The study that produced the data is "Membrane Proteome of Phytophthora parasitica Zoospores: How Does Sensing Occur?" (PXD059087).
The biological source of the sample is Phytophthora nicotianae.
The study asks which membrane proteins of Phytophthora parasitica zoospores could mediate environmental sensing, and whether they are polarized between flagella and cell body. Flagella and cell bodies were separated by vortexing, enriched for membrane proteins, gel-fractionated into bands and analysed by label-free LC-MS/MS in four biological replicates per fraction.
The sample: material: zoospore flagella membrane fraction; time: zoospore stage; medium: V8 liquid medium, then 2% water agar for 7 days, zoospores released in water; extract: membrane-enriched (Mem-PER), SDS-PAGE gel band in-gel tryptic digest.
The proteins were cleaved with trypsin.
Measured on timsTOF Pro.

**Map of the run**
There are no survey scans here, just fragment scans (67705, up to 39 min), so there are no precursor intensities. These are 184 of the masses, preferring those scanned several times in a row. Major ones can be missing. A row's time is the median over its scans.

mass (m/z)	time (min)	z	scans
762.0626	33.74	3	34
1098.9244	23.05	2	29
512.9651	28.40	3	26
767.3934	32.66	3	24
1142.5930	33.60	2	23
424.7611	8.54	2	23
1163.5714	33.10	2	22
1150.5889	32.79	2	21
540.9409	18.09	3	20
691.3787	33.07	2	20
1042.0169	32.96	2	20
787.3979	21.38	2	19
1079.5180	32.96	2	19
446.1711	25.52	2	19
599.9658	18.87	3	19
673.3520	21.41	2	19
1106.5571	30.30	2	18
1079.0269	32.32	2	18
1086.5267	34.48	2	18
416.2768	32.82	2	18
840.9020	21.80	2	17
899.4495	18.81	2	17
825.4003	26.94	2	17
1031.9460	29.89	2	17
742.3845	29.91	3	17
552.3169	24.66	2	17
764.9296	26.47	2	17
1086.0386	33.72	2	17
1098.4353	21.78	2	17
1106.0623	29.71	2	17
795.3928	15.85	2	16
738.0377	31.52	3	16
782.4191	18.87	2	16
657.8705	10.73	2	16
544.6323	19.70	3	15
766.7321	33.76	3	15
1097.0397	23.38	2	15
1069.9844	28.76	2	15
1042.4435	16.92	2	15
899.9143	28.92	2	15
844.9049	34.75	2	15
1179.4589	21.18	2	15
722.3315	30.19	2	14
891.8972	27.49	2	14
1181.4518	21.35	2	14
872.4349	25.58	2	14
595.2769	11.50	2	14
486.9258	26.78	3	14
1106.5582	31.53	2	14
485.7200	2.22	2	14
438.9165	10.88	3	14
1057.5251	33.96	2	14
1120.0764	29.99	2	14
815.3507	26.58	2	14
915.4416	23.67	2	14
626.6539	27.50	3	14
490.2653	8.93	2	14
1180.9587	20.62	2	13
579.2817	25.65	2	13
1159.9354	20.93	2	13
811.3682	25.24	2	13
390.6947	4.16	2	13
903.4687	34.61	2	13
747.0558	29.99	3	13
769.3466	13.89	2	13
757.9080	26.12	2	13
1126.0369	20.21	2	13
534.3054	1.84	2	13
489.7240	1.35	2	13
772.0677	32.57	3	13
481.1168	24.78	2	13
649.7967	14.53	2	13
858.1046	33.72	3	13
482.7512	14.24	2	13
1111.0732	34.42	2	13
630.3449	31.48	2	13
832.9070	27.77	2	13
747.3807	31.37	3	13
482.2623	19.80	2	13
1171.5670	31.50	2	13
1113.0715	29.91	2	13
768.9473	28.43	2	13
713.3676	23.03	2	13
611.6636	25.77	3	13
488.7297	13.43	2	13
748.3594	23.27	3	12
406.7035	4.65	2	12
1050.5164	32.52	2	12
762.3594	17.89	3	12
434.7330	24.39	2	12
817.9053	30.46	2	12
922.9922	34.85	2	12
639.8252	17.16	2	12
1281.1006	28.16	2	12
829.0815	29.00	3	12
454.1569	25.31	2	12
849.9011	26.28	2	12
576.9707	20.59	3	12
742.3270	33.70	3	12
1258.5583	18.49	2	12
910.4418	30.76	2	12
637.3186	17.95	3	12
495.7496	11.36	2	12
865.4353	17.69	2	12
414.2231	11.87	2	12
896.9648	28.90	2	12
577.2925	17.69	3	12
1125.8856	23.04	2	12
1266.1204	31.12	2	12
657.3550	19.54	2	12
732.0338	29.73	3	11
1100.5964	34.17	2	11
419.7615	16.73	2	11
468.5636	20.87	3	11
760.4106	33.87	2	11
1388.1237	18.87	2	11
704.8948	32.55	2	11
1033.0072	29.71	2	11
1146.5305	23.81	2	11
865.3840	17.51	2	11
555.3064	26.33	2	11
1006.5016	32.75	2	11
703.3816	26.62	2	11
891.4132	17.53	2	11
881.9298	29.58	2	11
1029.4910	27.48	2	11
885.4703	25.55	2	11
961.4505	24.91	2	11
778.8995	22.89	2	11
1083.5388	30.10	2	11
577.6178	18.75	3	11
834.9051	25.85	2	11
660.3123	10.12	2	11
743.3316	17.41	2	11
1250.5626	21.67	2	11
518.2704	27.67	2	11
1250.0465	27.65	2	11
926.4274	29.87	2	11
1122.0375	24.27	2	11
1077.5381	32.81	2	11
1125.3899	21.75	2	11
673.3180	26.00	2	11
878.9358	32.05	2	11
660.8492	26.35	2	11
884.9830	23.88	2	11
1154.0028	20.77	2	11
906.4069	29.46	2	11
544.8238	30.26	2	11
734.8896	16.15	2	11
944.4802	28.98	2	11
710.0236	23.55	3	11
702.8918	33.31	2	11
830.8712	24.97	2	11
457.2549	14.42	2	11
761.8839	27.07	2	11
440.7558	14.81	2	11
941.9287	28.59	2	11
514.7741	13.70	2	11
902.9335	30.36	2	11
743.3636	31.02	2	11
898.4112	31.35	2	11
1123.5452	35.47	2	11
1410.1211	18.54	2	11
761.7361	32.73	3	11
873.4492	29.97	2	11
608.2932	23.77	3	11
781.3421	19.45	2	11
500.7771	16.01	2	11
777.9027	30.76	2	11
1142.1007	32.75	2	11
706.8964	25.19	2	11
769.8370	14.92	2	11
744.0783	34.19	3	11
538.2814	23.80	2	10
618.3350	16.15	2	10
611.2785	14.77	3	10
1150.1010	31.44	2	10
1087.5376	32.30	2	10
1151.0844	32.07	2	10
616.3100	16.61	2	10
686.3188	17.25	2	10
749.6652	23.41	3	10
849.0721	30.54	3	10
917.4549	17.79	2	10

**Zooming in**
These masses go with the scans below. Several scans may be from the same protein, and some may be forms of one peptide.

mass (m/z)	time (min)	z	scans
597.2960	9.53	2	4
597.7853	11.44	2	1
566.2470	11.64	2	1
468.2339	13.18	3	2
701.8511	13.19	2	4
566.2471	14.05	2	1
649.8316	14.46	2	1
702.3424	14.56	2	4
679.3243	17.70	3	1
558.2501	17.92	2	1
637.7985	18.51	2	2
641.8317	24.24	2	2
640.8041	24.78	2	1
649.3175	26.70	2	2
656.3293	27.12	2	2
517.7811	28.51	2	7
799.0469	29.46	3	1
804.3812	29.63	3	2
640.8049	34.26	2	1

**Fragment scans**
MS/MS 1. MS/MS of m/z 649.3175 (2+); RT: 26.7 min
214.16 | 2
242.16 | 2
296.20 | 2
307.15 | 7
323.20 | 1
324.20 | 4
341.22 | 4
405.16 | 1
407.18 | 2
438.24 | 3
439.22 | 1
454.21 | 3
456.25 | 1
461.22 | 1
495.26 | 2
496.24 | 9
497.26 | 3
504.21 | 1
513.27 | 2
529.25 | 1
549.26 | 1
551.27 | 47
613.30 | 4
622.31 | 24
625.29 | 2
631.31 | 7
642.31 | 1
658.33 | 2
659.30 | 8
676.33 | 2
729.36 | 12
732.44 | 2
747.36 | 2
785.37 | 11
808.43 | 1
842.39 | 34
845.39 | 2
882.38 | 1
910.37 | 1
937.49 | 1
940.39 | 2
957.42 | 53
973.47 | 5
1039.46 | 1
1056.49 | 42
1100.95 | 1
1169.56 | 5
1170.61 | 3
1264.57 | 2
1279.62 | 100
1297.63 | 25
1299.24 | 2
Marked peaks: 307.15 (y2); 454.21 (y3); 551.27 (y4); 622.31 (y5); 785.37 (y6); 842.39 (y7); 957.42 (y8); 1056.49 (y9); 1169.56 (y10); 242.16 (b2); 341.22 (b3); 456.25 (b4); 513.27 (b5); 676.33 (b6); 747.36 (b7); 940.39 (y8-NH3); 1039.46 (y9-NH3); 323.20 (b3-H2O); 324.20 (b3-NH3); 438.24 (b4-H2O); 439.22 (b4-NH3); 495.26 (b5-H2O); 496.24 (b5-NH3); 658.33 (b6-H2O); 659.30 (b6-NH3); 729.36 (b7-H2O); 973.47 (b9-H2O); 214.16 (a2); 1297.63 (prec); 405.16 (internal PFC[Carbamidomethyl])
Proposed peptides:
1. QLVDGYAPFC[Carbamidomethyl]K 99%

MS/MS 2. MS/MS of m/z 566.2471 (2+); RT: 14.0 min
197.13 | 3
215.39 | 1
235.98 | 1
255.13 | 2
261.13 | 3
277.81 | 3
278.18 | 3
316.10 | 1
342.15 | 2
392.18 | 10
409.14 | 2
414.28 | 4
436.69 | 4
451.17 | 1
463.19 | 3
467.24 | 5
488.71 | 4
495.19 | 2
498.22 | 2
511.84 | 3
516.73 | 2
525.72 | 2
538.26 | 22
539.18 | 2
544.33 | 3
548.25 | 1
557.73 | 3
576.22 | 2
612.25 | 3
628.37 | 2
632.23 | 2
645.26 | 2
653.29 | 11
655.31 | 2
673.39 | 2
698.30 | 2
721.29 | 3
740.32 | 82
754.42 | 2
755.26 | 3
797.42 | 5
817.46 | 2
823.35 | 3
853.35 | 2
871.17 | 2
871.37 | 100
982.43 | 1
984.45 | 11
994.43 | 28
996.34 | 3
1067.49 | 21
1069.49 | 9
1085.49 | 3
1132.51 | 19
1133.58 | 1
Marked peaks: 538.26 (y4); 653.29 (y5); 740.32 (y6); 871.37 (y7); 984.45 (y8); 261.13 (b2); 853.35 (y7-H2O); 576.22 (b5-H2O); 557.73 (prec-NH3++)
Proposed peptides:
1. M[Oxidation]LMSDYEAR 99%

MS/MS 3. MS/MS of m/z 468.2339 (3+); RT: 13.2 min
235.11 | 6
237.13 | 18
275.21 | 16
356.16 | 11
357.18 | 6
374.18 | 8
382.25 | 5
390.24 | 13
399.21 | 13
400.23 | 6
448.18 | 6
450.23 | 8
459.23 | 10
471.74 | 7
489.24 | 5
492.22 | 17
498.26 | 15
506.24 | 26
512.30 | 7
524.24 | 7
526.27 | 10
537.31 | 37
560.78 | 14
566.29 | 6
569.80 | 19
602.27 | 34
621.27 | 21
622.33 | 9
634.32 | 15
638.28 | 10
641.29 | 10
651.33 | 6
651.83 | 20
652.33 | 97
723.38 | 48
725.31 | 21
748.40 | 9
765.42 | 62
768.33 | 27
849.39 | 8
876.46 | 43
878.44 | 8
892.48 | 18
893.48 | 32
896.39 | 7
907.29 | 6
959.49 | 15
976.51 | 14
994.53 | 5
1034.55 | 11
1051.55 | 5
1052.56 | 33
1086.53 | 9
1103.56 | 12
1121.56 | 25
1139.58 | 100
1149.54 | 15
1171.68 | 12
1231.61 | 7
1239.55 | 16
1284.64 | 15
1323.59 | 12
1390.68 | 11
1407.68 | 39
Marked peaks: 275.21 (y2); 390.24 (y3); 537.31 (y4); 652.33 (y5); 765.42 (y6); 893.48 (y7); 994.53 (y8); 1051.55 (y9); 569.80 (y10++); 651.33 (y11++); 638.28 (b6); 634.32 (y5-H2O); 748.40 (y6-NH3); 876.46 (y7-NH3); 976.51 (y8-H2O); 1121.56 (y10-NH3); 560.78 (y10-H2O++); 1284.64 (y11-NH3); 492.22 (b5-H2O); 1239.55 (b11-NH3); 237.13 (a2)
Proposed peptides:
1. TYSGTQIDFDKK 99%

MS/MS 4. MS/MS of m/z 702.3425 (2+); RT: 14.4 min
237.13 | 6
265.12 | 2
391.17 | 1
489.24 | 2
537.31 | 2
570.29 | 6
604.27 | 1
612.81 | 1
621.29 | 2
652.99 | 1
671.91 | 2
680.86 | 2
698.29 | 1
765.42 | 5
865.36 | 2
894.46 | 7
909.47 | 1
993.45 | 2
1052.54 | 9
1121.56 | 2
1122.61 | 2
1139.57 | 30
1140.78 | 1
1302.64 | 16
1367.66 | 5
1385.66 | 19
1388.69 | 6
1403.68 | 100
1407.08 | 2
Relative to scan 3, this peptide measures about 0.99 Da heavier. The peaks in common include scan 3's y4 and y6. Moved by the same mass, divided by the ion's charge: that scan's y7 to 894.46, y9 to 1052.54, y10++ to 570.29.
Marked peaks: 537.31 (y4); 765.42 (y6); 894.46 (y7); 1052.54 (y9); 1139.57 (y10); 570.29 (y10++); 1302.64 (y11); 265.12 (b2); 1121.56 (y10-H2O); 391.17 (b4-H2O); 1403.68 (prec)
Proposed peptides:
1. TYSGTQ[Deamidated]IDFDKK 99%

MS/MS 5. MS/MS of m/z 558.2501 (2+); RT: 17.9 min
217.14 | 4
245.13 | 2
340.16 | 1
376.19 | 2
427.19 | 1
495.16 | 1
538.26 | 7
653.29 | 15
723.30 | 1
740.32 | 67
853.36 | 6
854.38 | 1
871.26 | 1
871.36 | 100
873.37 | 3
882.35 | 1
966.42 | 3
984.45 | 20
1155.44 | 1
Compared with scan 2, this peptide measures about 15.99 Da lighter. Shared peaks include scan 2's y4, y5, y6, y7 and y8. Moved by the same mass: scan 2's b2 to 245.13.
Marked peaks: 538.26 (y4); 653.29 (y5); 740.32 (y6); 871.36 (y7); 984.45 (y8); 245.13 (b2); 723.30 (y6-NH3); 853.36 (y7-H2O); 217.14 (a2)
Proposed peptides:
1. MLMSDYEAR 99%

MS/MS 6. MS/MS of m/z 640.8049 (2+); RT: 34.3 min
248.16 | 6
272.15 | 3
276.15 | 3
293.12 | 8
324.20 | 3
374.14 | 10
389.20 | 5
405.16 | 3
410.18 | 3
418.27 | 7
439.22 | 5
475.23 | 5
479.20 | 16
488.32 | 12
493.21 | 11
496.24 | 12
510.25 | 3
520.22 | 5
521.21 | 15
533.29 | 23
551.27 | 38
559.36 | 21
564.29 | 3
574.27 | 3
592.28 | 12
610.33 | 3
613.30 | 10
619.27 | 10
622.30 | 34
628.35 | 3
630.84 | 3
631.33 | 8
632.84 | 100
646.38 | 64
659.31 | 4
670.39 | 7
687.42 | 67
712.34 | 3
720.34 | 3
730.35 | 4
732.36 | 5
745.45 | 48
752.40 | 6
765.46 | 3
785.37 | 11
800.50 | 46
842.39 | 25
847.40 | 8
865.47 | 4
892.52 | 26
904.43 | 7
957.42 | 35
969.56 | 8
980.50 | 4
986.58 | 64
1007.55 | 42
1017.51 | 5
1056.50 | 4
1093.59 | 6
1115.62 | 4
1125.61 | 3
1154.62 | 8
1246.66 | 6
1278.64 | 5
Against scan 1, this peptide measures about 17.03 Da lighter. Shared peaks include that scan's y4, y5, y6, y7 and y8. Shifted by that mass: scan 1's b4 to 439.22, b5 to 496.24, b6 to 659.31.
Marked peaks: 551.27 (y4); 622.30 (y5); 785.37 (y6); 842.39 (y7); 957.42 (y8); 439.22 (b4); 496.24 (b5); 659.31 (b6); 712.34 (b7-H2O)
Proposed peptides:
1. [Gln->pyro-Glu]-QLVDGYAPFC[Carbamidomethyl]K 99%
Looks chimeric with: YEWIQAVLTR (2+, m/z 639.85): 293.12 (b2); 479.20 (b3); 559.36 (y5); 592.28 (b4); 687.42 (y6); 720.34 (b5); 800.50 (y7); 986.58 (y8); 1115.62 (y9)

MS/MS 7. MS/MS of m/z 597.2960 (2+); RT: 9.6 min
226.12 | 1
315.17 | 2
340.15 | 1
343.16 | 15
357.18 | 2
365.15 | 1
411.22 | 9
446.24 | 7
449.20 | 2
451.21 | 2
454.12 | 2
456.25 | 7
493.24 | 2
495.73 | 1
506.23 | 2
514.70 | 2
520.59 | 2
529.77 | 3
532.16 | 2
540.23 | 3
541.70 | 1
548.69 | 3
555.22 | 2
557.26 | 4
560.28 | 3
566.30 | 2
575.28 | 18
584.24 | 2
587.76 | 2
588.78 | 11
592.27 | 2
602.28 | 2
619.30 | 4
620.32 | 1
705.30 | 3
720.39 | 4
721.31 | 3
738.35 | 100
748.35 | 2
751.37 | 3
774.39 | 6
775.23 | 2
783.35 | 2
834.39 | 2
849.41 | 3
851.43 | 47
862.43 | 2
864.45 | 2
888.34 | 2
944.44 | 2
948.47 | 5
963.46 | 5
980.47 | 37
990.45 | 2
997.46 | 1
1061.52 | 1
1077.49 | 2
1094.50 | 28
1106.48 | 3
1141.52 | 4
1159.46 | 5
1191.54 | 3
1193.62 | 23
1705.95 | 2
Marked peaks: 446.24 (y4); 575.28 (y5); 738.35 (y6); 851.43 (y7); 980.47 (y8); 1094.50 (y9); 343.16 (b3); 456.25 (b4); 619.30 (b5); 748.35 (b6); 721.31 (y6-NH3); 834.39 (y7-NH3); 963.46 (y8-NH3); 1077.49 (y9-NH3); 602.28 (b5-NH3); 315.17 (a3); 588.78 (prec-NH3++); 357.18 (internal NEI)
Proposed peptides:
1. VNEIYEANNK 99%

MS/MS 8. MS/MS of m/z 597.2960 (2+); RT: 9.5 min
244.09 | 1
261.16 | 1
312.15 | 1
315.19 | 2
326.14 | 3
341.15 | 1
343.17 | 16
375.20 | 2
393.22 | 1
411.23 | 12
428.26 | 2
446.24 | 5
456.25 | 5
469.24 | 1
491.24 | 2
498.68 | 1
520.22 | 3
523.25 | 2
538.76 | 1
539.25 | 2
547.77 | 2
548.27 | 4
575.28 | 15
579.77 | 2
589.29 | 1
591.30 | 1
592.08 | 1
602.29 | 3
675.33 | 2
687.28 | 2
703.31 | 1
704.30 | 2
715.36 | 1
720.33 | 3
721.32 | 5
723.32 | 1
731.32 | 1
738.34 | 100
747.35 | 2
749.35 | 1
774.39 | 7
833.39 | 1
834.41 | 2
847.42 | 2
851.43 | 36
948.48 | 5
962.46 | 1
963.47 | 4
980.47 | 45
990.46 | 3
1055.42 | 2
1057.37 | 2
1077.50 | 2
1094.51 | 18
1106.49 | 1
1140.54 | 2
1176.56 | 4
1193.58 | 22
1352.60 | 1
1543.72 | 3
Same precursor as scan 7 and at about the same time. Recurring here: that scan's b3, b4, y4, y5, y6, y7, y8 and y9.
Marked peaks: 375.20 (y3); 446.24 (y4); 575.28 (y5); 738.34 (y6); 851.43 (y7); 980.47 (y8); 1094.51 (y9); 547.77 (y9++); 343.17 (b3); 456.25 (b4); 720.33 (y6-H2O); 721.32 (y6-NH3); 834.41 (y7-NH3); 962.46 (y8-H2O); 1077.50 (y9-NH3); 538.76 (y9-H2O++); 539.25 (y9-NH3++); 326.14 (b3-NH3); 602.29 (b5-NH3); 731.32 (b6-NH3); 428.26 (a4); 1193.58 (prec); 244.09 (internal NE)
Proposed peptides:
1. VNEIYEANNK 99%

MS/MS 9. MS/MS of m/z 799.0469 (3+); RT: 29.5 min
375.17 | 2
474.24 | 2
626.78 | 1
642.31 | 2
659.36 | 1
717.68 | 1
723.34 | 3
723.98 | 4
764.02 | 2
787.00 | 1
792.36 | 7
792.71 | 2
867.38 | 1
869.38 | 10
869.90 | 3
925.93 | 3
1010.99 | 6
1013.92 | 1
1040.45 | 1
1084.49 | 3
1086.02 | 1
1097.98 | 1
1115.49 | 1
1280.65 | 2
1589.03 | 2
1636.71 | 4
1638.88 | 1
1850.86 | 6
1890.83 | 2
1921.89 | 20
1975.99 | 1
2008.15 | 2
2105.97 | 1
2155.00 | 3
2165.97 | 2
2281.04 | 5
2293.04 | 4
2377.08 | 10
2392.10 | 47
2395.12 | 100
Marked peaks: 1115.49 (y9); 626.78 (y10++); 1636.71 (y14); 869.38 (y15++); 1850.86 (y16); 925.93 (y16++); 1921.89 (y17); 1010.99 (y18++); 1084.49 (y19++); 723.34 (y19+++); 375.17 (b3); 474.24 (b4); 1280.65 (b12); 2395.12 (prec)
Proposed peptides:
1. LNM[Oxidation]VAITQANAHMLMSDYEAR 90%

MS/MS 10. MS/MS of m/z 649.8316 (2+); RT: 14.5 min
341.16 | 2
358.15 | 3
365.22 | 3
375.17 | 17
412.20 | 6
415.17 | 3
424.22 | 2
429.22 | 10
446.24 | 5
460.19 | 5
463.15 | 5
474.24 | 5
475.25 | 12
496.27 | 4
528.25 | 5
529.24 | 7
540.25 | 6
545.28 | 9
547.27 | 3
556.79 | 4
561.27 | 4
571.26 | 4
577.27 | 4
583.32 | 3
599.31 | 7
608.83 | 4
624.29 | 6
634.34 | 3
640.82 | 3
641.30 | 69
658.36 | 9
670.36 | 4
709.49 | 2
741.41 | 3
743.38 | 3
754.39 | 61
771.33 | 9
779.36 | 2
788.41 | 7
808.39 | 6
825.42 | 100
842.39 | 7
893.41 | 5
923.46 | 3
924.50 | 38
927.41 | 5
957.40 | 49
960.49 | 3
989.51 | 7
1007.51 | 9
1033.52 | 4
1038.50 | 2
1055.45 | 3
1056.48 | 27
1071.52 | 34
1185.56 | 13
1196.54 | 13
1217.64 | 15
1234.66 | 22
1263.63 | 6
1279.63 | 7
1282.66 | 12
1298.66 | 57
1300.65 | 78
Against scan 9, this peptide measures about 1096.47 Da lighter. Shared peaks include that scan's b3 and b4. Shifted by that mass: that scan's y14 to 540.25 (y5 here), y16 to 754.39 (y7 here), y17 to 825.42 (y8 here).
Marked peaks: 341.16 (y3); 412.20 (y4); 540.25 (y5); 641.30 (y6); 754.39 (y7); 825.42 (y8); 924.50 (y9); 1071.52 (y10); 1185.56 (y11); 375.17 (b3); 474.24 (b4); 545.28 (b5); 658.36 (b6); 808.39 (y8-NH3); 358.15 (b3-NH3); 528.25 (b5-NH3); 741.41 (b7-H2O); 446.24 (a4); 640.82 (prec-H2O++); 1298.66 (prec)
Proposed peptides:
1. LNM[Oxidation]VAITQANAH 99%

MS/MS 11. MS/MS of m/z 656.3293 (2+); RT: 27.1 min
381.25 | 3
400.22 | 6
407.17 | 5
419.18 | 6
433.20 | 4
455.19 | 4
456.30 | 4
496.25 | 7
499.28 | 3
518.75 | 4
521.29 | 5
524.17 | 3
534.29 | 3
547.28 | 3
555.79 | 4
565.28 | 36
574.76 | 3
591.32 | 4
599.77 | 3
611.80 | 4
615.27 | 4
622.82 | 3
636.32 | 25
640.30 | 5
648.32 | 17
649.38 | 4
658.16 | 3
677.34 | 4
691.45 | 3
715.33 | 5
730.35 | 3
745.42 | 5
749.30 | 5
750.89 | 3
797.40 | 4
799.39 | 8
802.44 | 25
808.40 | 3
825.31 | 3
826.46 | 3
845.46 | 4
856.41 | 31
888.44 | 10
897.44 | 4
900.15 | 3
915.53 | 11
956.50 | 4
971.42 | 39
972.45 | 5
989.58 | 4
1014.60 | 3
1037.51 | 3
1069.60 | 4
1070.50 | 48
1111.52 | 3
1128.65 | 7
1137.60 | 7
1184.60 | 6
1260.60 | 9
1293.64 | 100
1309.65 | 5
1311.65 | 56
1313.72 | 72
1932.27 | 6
Against scan 1, this peptide measures about 14.02 Da heavier. Shifted by that mass: that scan's y4 to 565.28, y5 to 636.32, y6 to 799.39, y7 to 856.41, y8 to 971.42.
Marked peaks: 565.28 (y4); 636.32 (y5); 799.39 (y6); 856.41 (y7); 971.42 (y8); 1070.50 (y9); 496.25 (b5-NH3); 730.35 (b7-NH3); 1311.65 (prec); 419.18 (internal PFC[Propionamide])
Proposed peptides:
1. QLVDGYAPFC[Propionamide]K 65%

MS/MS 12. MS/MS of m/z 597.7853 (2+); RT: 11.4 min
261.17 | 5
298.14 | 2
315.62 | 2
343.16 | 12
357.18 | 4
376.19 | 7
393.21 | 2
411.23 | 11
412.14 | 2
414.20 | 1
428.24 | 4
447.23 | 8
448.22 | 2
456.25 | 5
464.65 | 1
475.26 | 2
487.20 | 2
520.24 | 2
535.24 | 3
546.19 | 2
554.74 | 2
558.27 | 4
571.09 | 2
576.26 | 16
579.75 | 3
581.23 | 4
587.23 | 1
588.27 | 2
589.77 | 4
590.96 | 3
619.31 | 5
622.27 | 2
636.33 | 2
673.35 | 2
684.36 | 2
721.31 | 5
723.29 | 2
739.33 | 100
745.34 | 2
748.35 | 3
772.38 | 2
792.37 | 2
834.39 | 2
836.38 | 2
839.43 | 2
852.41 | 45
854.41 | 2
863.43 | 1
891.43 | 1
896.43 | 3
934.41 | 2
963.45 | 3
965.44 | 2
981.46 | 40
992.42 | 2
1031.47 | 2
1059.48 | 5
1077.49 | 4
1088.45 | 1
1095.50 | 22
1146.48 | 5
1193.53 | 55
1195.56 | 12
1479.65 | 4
Compared with scan 7, this peptide measures about 0.98 Da heavier. Shared peaks include scan 7's b3, b4, b5 and b6. Moved by the same mass: that scan's y4 to 447.23, y5 to 576.26, y6 to 739.33, y7 to 852.41, y8 to 981.46.
Marked peaks: 376.19 (y3); 447.23 (y4); 576.26 (y5); 739.33 (y6); 852.41 (y7); 981.46 (y8); 1095.50 (y9); 343.16 (b3); 456.25 (b4); 619.31 (b5); 748.35 (b6); 934.41 (b8); 721.31 (y6-H2O); 834.39 (y7-H2O); 963.45 (y8-H2O); 1077.49 (y9-H2O); 520.24 (internal NEIY); 535.24 (internal EIYE)
Proposed peptides:
1. VNEIYEAN[Deamidated]NK 65%
2. VNEIYEANN[Deamidated]K 35%
Same sequence; the site is what is uncertain.

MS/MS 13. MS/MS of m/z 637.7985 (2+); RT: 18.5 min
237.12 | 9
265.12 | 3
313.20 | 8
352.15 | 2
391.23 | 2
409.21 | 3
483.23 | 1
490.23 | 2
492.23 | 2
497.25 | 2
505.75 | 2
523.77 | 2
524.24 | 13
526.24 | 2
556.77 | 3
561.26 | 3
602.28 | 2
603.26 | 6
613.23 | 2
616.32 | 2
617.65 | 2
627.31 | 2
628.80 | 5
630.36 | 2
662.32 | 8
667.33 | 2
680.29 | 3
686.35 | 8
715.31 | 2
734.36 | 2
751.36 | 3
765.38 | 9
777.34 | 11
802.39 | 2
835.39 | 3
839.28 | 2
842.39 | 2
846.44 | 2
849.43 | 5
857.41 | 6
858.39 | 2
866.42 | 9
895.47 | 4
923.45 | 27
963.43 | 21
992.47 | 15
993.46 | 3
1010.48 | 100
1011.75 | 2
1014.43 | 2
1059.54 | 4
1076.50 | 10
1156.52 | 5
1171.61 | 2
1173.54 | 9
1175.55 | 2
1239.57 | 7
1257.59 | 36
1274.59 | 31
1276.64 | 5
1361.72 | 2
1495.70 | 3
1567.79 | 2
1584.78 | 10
Relative to scan 3, this peptide measures about 128.10 Da lighter. Moved by the same mass: scan 3's y4 to 409.21 (y3 here), y5 to 524.24 (y4 here), y7 to 765.38 (y6 here), y8 to 866.42 (y7 here), y9 to 923.45 (y8 here).
Marked peaks: 409.21 (y3); 524.24 (y4); 765.38 (y6); 866.42 (y7); 923.45 (y8); 1010.48 (y9); 505.75 (y9++); 1173.54 (y10); 265.12 (b2); 352.15 (b3); 751.36 (b7); 992.47 (y9-H2O); 993.46 (y9-NH3); 1156.52 (y10-NH3); 237.12 (a2); 628.80 (prec-H2O++); 1274.59 (prec)
Proposed peptides:
1. TYSGTQIDFDK 99%

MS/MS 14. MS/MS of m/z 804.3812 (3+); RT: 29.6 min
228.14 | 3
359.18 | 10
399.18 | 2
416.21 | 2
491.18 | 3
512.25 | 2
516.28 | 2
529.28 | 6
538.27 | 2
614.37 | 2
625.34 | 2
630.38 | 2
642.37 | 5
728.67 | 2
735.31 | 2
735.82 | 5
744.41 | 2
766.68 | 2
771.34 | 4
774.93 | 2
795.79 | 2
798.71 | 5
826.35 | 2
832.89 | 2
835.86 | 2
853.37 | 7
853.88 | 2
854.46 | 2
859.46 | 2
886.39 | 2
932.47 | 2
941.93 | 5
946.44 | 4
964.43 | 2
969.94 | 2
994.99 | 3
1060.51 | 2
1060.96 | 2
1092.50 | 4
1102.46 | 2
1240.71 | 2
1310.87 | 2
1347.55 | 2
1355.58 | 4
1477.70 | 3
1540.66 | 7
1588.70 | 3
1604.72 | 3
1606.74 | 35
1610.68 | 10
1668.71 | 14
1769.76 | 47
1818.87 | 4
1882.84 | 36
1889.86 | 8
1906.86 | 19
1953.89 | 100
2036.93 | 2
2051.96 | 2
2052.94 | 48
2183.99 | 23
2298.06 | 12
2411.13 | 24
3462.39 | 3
Marked peaks: 538.27 (y4); 1355.58 (y11); 735.31 (y12++); 1540.66 (y13); 1668.71 (y14); 1769.76 (y15); 1882.84 (y16); 941.93 (y16++); 1953.89 (y17); 2052.94 (y18); 2183.99 (y19); 1092.50 (y19++); 728.67 (y19+++); 2298.06 (y20); 766.68 (y20+++); 228.14 (b2); 359.18 (b3); 529.28 (b5); 642.37 (b6); 2036.93 (b18); 1604.72 (y14-CH4SO); 826.35 (y14-NH3++); 1060.51 (y19-CH4SO++); 512.25 (b5-NH3); 625.34 (b6-NH3); 854.46 (b8-NH3); 614.37 (a6); 798.71 (prec-NH3+++); 2411.13 (prec)
Proposed peptides:
1. LNMVAITQANAHM[Oxidation]LM[Oxidation]SDYEAR 99%

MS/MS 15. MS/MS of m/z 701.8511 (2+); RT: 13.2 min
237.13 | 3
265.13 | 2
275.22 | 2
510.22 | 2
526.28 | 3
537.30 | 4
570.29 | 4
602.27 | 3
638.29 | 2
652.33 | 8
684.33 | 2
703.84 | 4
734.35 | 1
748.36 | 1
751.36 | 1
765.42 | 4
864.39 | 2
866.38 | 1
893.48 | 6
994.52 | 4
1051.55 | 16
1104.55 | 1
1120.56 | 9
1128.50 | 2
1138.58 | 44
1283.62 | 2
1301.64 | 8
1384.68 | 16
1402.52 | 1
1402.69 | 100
The same neutral mass as scan 3, in a different charge state and at about the same time. Recurring here: scan 3's b6, y4, y5, y6, y7, y8 and y9.
Marked peaks: 537.30 (y4); 652.33 (y5); 765.42 (y6); 893.48 (y7); 994.52 (y8); 1051.55 (y9); 526.28 (y9++); 1138.58 (y10); 1301.64 (y11); 510.22 (b5); 638.29 (b6); 751.36 (b7); 866.38 (b8); 1128.50 (b10); 1120.56 (y10-H2O); 1283.62 (y11-H2O); 237.13 (a2); 1402.69 (prec)
Proposed peptides:
1. TYSGTQIDFDKK 99%

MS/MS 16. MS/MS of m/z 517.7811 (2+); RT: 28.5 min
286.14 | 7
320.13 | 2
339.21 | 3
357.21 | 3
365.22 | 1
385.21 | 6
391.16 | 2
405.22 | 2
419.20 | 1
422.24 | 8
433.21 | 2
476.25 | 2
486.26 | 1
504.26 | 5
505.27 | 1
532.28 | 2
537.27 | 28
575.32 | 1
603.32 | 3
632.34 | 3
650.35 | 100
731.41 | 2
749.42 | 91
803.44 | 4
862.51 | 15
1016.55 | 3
Marked peaks: 365.22 (y3); 422.24 (y4); 537.27 (y5); 650.35 (y6); 749.42 (y7); 862.51 (y8); 286.14 (b3); 385.21 (b4); 405.22 (y4-NH3); 632.34 (y6-H2O); 731.41 (y7-H2O); 357.21 (a4); 320.13 (internal DGF); 391.16 (internal DGFA); 433.21 (internal LDGF)
Proposed peptides:
1. GDIVLDGFAK 99%

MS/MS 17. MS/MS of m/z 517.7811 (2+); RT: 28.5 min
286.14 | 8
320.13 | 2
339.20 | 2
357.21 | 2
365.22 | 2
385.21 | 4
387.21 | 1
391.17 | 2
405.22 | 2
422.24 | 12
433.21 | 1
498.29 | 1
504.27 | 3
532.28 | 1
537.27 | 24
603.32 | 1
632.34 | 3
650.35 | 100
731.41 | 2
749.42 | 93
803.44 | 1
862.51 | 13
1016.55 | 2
Same precursor as scan 16 and at about the same time. Recurring here: scan 16's b3, b4, y3, y4, y5, y6, y7 and y8.
Marked peaks: 365.22 (y3); 422.24 (y4); 537.27 (y5); 650.35 (y6); 749.42 (y7); 862.51 (y8); 286.14 (b3); 385.21 (b4); 498.29 (b5); 405.22 (y4-NH3); 632.34 (y6-H2O); 731.41 (y7-H2O); 357.21 (a4); 320.13 (internal DGF); 391.17 (internal DGFA); 433.21 (internal LDGF)
Proposed peptides:
1. GDIVLDGFAK 99%

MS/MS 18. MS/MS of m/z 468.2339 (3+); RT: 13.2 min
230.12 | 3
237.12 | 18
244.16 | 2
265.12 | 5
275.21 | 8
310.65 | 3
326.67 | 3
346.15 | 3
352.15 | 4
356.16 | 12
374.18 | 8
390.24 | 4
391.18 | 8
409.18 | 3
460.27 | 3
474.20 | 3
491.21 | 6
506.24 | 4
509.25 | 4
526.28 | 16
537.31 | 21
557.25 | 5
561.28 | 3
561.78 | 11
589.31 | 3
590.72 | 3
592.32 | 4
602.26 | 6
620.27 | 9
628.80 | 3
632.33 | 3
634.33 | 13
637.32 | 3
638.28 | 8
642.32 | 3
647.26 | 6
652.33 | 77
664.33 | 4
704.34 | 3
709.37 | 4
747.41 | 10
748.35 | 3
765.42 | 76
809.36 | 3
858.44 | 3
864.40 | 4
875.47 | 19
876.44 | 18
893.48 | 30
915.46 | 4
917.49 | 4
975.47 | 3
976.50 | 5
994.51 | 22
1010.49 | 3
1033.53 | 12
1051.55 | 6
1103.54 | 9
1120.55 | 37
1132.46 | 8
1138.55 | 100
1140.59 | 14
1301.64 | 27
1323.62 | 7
The same precursor as scan 3 and at about the same time. Shared peaks include that scan's b6, y2, y3, y4, y5, y6, y7 and y9.
Marked peaks: 275.21 (y2); 390.24 (y3); 537.31 (y4); 652.33 (y5); 326.67 (y5++); 765.42 (y6); 893.48 (y7); 1051.55 (y9); 526.28 (y9++); 1301.64 (y11); 265.12 (b2); 352.15 (b3); 638.28 (b6); 628.80 (b11++); 634.33 (y5-H2O); 747.41 (y6-H2O); 875.47 (y7-H2O); 876.44 (y7-NH3); 561.28 (y10-NH3++); 642.32 (y11-H2O++); 620.27 (b6-H2O); 237.12 (a2); 230.12 (internal TQ)
Proposed peptides:
1. TYSGTQIDFDKK 99%

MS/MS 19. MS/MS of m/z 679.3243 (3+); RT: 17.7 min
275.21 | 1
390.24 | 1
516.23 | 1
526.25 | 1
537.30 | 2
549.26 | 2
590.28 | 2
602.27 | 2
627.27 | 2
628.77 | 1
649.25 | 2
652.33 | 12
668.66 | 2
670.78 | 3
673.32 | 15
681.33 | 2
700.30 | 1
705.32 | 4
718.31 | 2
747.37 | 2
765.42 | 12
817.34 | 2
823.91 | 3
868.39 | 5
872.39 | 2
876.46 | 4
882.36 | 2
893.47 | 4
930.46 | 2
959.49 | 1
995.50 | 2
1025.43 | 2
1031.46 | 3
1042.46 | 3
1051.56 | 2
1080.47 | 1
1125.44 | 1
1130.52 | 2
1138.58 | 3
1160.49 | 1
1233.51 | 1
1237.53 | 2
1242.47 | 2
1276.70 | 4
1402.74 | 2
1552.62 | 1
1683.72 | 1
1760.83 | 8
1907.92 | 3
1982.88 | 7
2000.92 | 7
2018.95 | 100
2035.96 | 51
Compared with scan 15, this peptide measures about 633.26 Da heavier. The peaks in common include that scan's y4, y5, y6, y7, y9 and y10.
Marked peaks: 275.21 (y2); 390.24 (y3); 537.30 (y4); 652.33 (y5); 765.42 (y6); 893.47 (y7); 1051.56 (y9); 1138.58 (y10); 1760.83 (y15); 1907.92 (y16); 1042.46 (b9); 876.46 (y7-NH3); 718.31 (b6-NH3); 1025.43 (b9-NH3); 627.27 (b11-H2O++); 872.39 (b15-H2O++); 673.32 (prec-H2O+++); 2035.96 (prec)
Proposed peptides:
1. QFDDKTYSGTQIDFDKK 99%

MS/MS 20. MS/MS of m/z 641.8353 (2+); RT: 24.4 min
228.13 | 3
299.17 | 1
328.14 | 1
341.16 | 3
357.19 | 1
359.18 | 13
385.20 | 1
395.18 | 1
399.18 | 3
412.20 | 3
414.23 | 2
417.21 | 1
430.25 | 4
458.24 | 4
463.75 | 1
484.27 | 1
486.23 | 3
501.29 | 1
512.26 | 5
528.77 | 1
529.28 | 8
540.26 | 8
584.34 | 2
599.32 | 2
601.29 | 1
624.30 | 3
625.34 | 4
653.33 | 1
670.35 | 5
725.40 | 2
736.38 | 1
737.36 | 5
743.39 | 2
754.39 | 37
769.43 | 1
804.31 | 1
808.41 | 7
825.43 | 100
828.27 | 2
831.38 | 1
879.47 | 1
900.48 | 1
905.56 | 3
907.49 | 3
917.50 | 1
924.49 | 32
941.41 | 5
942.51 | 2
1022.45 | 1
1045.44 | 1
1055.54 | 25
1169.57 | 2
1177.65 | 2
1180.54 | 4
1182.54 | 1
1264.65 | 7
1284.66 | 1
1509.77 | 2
Compared with scan 10, the neutral mass is about 15.99 Da lighter. Recurring here: that scan's y3, y4, y5, y7, y8 and y9. Moved by the same mass: scan 10's b3 to 359.18, b4 to 458.24, b5 to 529.28, y10 to 1055.54, y11 to 1169.57.
Marked peaks: 341.16 (y3); 412.20 (y4); 540.26 (y5); 754.39 (y7); 825.43 (y8); 924.49 (y9); 1055.54 (y10); 1169.57 (y11); 228.13 (b2); 359.18 (b3); 458.24 (b4); 529.28 (b5); 942.51 (b9); 736.38 (y7-H2O); 737.36 (y7-NH3); 808.41 (y8-NH3); 512.26 (b5-NH3); 625.34 (b6-NH3); 725.40 (b7-H2O); 430.25 (a4); 501.29 (a5)
Proposed peptides:
1. LNMVAITQANAH 99%

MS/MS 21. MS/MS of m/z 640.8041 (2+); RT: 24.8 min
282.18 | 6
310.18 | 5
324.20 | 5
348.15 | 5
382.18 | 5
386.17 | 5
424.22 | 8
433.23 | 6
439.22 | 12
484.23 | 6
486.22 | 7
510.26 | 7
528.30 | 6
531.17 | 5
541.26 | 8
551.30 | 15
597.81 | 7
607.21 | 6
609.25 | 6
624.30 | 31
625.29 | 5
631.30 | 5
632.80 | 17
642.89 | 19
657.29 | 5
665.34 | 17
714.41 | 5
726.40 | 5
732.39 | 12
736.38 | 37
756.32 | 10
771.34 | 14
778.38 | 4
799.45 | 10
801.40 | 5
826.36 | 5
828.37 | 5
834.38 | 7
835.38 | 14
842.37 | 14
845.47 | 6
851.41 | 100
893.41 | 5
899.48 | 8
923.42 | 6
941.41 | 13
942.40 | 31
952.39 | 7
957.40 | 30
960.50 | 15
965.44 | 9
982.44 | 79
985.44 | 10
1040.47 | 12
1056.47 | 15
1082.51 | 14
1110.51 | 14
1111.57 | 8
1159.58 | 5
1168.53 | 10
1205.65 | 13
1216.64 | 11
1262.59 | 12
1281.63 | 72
The same precursor as scan 6, but 9 min earlier. The peaks in common include scan 6's b4, y7 and y8.
Marked peaks: 842.37 (y7); 957.40 (y8); 1056.47 (y9); 439.22 (b4)
Proposed peptides:
1. [Gln->pyro-Glu]-QLVDGYAPFC[Carbamidomethyl]K 90%
Looks chimeric with: LSVMDANTFQR (2+, m/z 641.32): 551.30 (y4); 665.34 (y5); 736.38 (y6); 851.41 (y7); 982.44 (y8); 1168.53 (y10)

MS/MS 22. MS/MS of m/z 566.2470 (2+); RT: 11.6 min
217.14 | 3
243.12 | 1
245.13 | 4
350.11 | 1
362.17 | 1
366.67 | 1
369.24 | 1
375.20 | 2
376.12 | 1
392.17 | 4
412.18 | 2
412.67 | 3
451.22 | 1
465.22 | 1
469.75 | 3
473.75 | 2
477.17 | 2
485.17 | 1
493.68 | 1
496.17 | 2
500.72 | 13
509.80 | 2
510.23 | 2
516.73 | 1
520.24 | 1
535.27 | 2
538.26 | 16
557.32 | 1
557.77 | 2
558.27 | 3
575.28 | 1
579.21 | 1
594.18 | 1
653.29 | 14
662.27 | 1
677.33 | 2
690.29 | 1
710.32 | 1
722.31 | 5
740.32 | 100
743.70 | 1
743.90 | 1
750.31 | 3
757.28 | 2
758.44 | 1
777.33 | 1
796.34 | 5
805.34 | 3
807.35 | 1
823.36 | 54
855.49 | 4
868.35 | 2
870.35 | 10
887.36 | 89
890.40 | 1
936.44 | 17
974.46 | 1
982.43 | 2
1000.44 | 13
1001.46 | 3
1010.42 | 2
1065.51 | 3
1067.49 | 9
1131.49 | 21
The same precursor as scan 2, but 2 min earlier. A modification may sit on another residue here, which would move the fragments between the two sites. Shared peaks include scan 2's y4, y5 and y6.
Marked peaks: 375.20 (y3); 538.26 (y4); 653.29 (y5); 740.32 (y6); 887.36 (y7); 1000.44 (y8); 500.72 (y8++); 245.13 (b2); 392.17 (b3); 722.31 (y6-H2O); 823.36 (y7-CH4SO); 936.44 (y8-CH4SO); 982.43 (y8-H2O); 217.14 (a2); 350.11 (internal M[Oxidation]SD)
Proposed peptides:
1. MLM[Oxidation]SDYEAR 99%

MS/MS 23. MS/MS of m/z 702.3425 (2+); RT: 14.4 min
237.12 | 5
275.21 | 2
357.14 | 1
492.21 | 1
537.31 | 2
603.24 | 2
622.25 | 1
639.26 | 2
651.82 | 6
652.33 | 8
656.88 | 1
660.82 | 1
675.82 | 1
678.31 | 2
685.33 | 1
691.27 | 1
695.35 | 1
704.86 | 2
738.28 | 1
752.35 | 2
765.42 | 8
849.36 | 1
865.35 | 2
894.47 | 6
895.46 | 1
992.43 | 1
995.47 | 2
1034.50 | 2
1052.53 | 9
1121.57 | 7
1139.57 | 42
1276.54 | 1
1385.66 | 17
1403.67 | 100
The same precursor as scan 4 and at about the same time. Shared peaks include that scan's y4, y6, y7, y9 and y10.
Marked peaks: 275.21 (y2); 537.31 (y4); 652.33 (y5); 765.42 (y6); 894.47 (y7); 1052.53 (y9); 1139.57 (y10); 651.82 (y11++); 639.26 (b6); 752.35 (b7); 1034.50 (y9-H2O); 1121.57 (y10-H2O); 492.21 (b5-H2O); 622.25 (b6-NH3); 849.36 (b8-H2O); 237.12 (a2); 1403.67 (prec)
Proposed peptides:
1. TYSGTQ[Deamidated]IDFDKK 99%

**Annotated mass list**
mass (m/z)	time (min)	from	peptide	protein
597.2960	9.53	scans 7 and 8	VNEIYEANNK	Uncharacterized protein (A0A0W8DAS2)
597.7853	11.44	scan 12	VNEIYEAN[Deamidated]NK (site uncertain)	Uncharacterized protein (A0A0W8DAS2)
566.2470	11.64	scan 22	MLM[Oxidation]SDYEAR	Uncharacterized protein (A0A0W8DAS2)
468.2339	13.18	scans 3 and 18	TYSGTQIDFDKK	Uncharacterized protein (A0A0W8DAS2)
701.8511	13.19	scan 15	TYSGTQIDFDKK	Uncharacterized protein (A0A0W8DAS2)
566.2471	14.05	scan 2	M[Oxidation]LMSDYEAR	Uncharacterized protein (A0A0W8DAS2)
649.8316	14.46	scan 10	LNM[Oxidation]VAITQANAH	Uncharacterized protein (A0A0W8DAS2)
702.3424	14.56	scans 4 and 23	TYSGTQ[Deamidated]IDFDKK	Uncharacterized protein (A0A0W8DAS2)
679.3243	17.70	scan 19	QFDDKTYSGTQIDFDKK	Uncharacterized protein (A0A0W8DAS2)
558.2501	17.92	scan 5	MLMSDYEAR	Uncharacterized protein (A0A0W8DAS2)
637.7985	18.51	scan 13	TYSGTQIDFDK	Uncharacterized protein (A0A0W8DAS2)
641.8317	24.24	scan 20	LNMVAITQANAH	Uncharacterized protein (A0A0W8DAS2)
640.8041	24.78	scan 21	[Gln->pyro-Glu]-QLVDGYAPFC[Carbamidomethyl]K	Uncharacterized protein (A0A0W8DAS2)
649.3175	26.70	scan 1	QLVDGYAPFC[Carbamidomethyl]K	Uncharacterized protein (A0A0W8DAS2)
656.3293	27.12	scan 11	QLVDGYAPFC[Propionamide]K (uncertain)	Uncharacterized protein (A0A0W8DAS2), if the peptide is right
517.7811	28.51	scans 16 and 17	GDIVLDGFAK	Uncharacterized protein (A0A0W8DAS2)
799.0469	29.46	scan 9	LNM[Oxidation]VAITQANAHMLMSDYEAR	Uncharacterized protein (A0A0W8DAS2)
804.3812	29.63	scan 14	LNMVAITQANAHM[Oxidation]LM[Oxidation]SDYEAR	Uncharacterized protein (A0A0W8DAS2)
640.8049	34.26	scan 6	[Gln->pyro-Glu]-QLVDGYAPFC[Carbamidomethyl]K	Uncharacterized protein (A0A0W8DAS2)

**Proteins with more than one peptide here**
- Scans 1, 2, 3, 4, 5, 6, 7, 8, 9, 10, 12, 13, 14, 15, 16, 17, 18, 19, 20, 21, 22 and 23: 9 peptides of Uncharacterized protein (AM587_10007889, A0A0W8DAS2). These scans cover residues 49-58, 60-76, 82-102 and 114-134 of its 247 residues. Scan 11 may belong here too.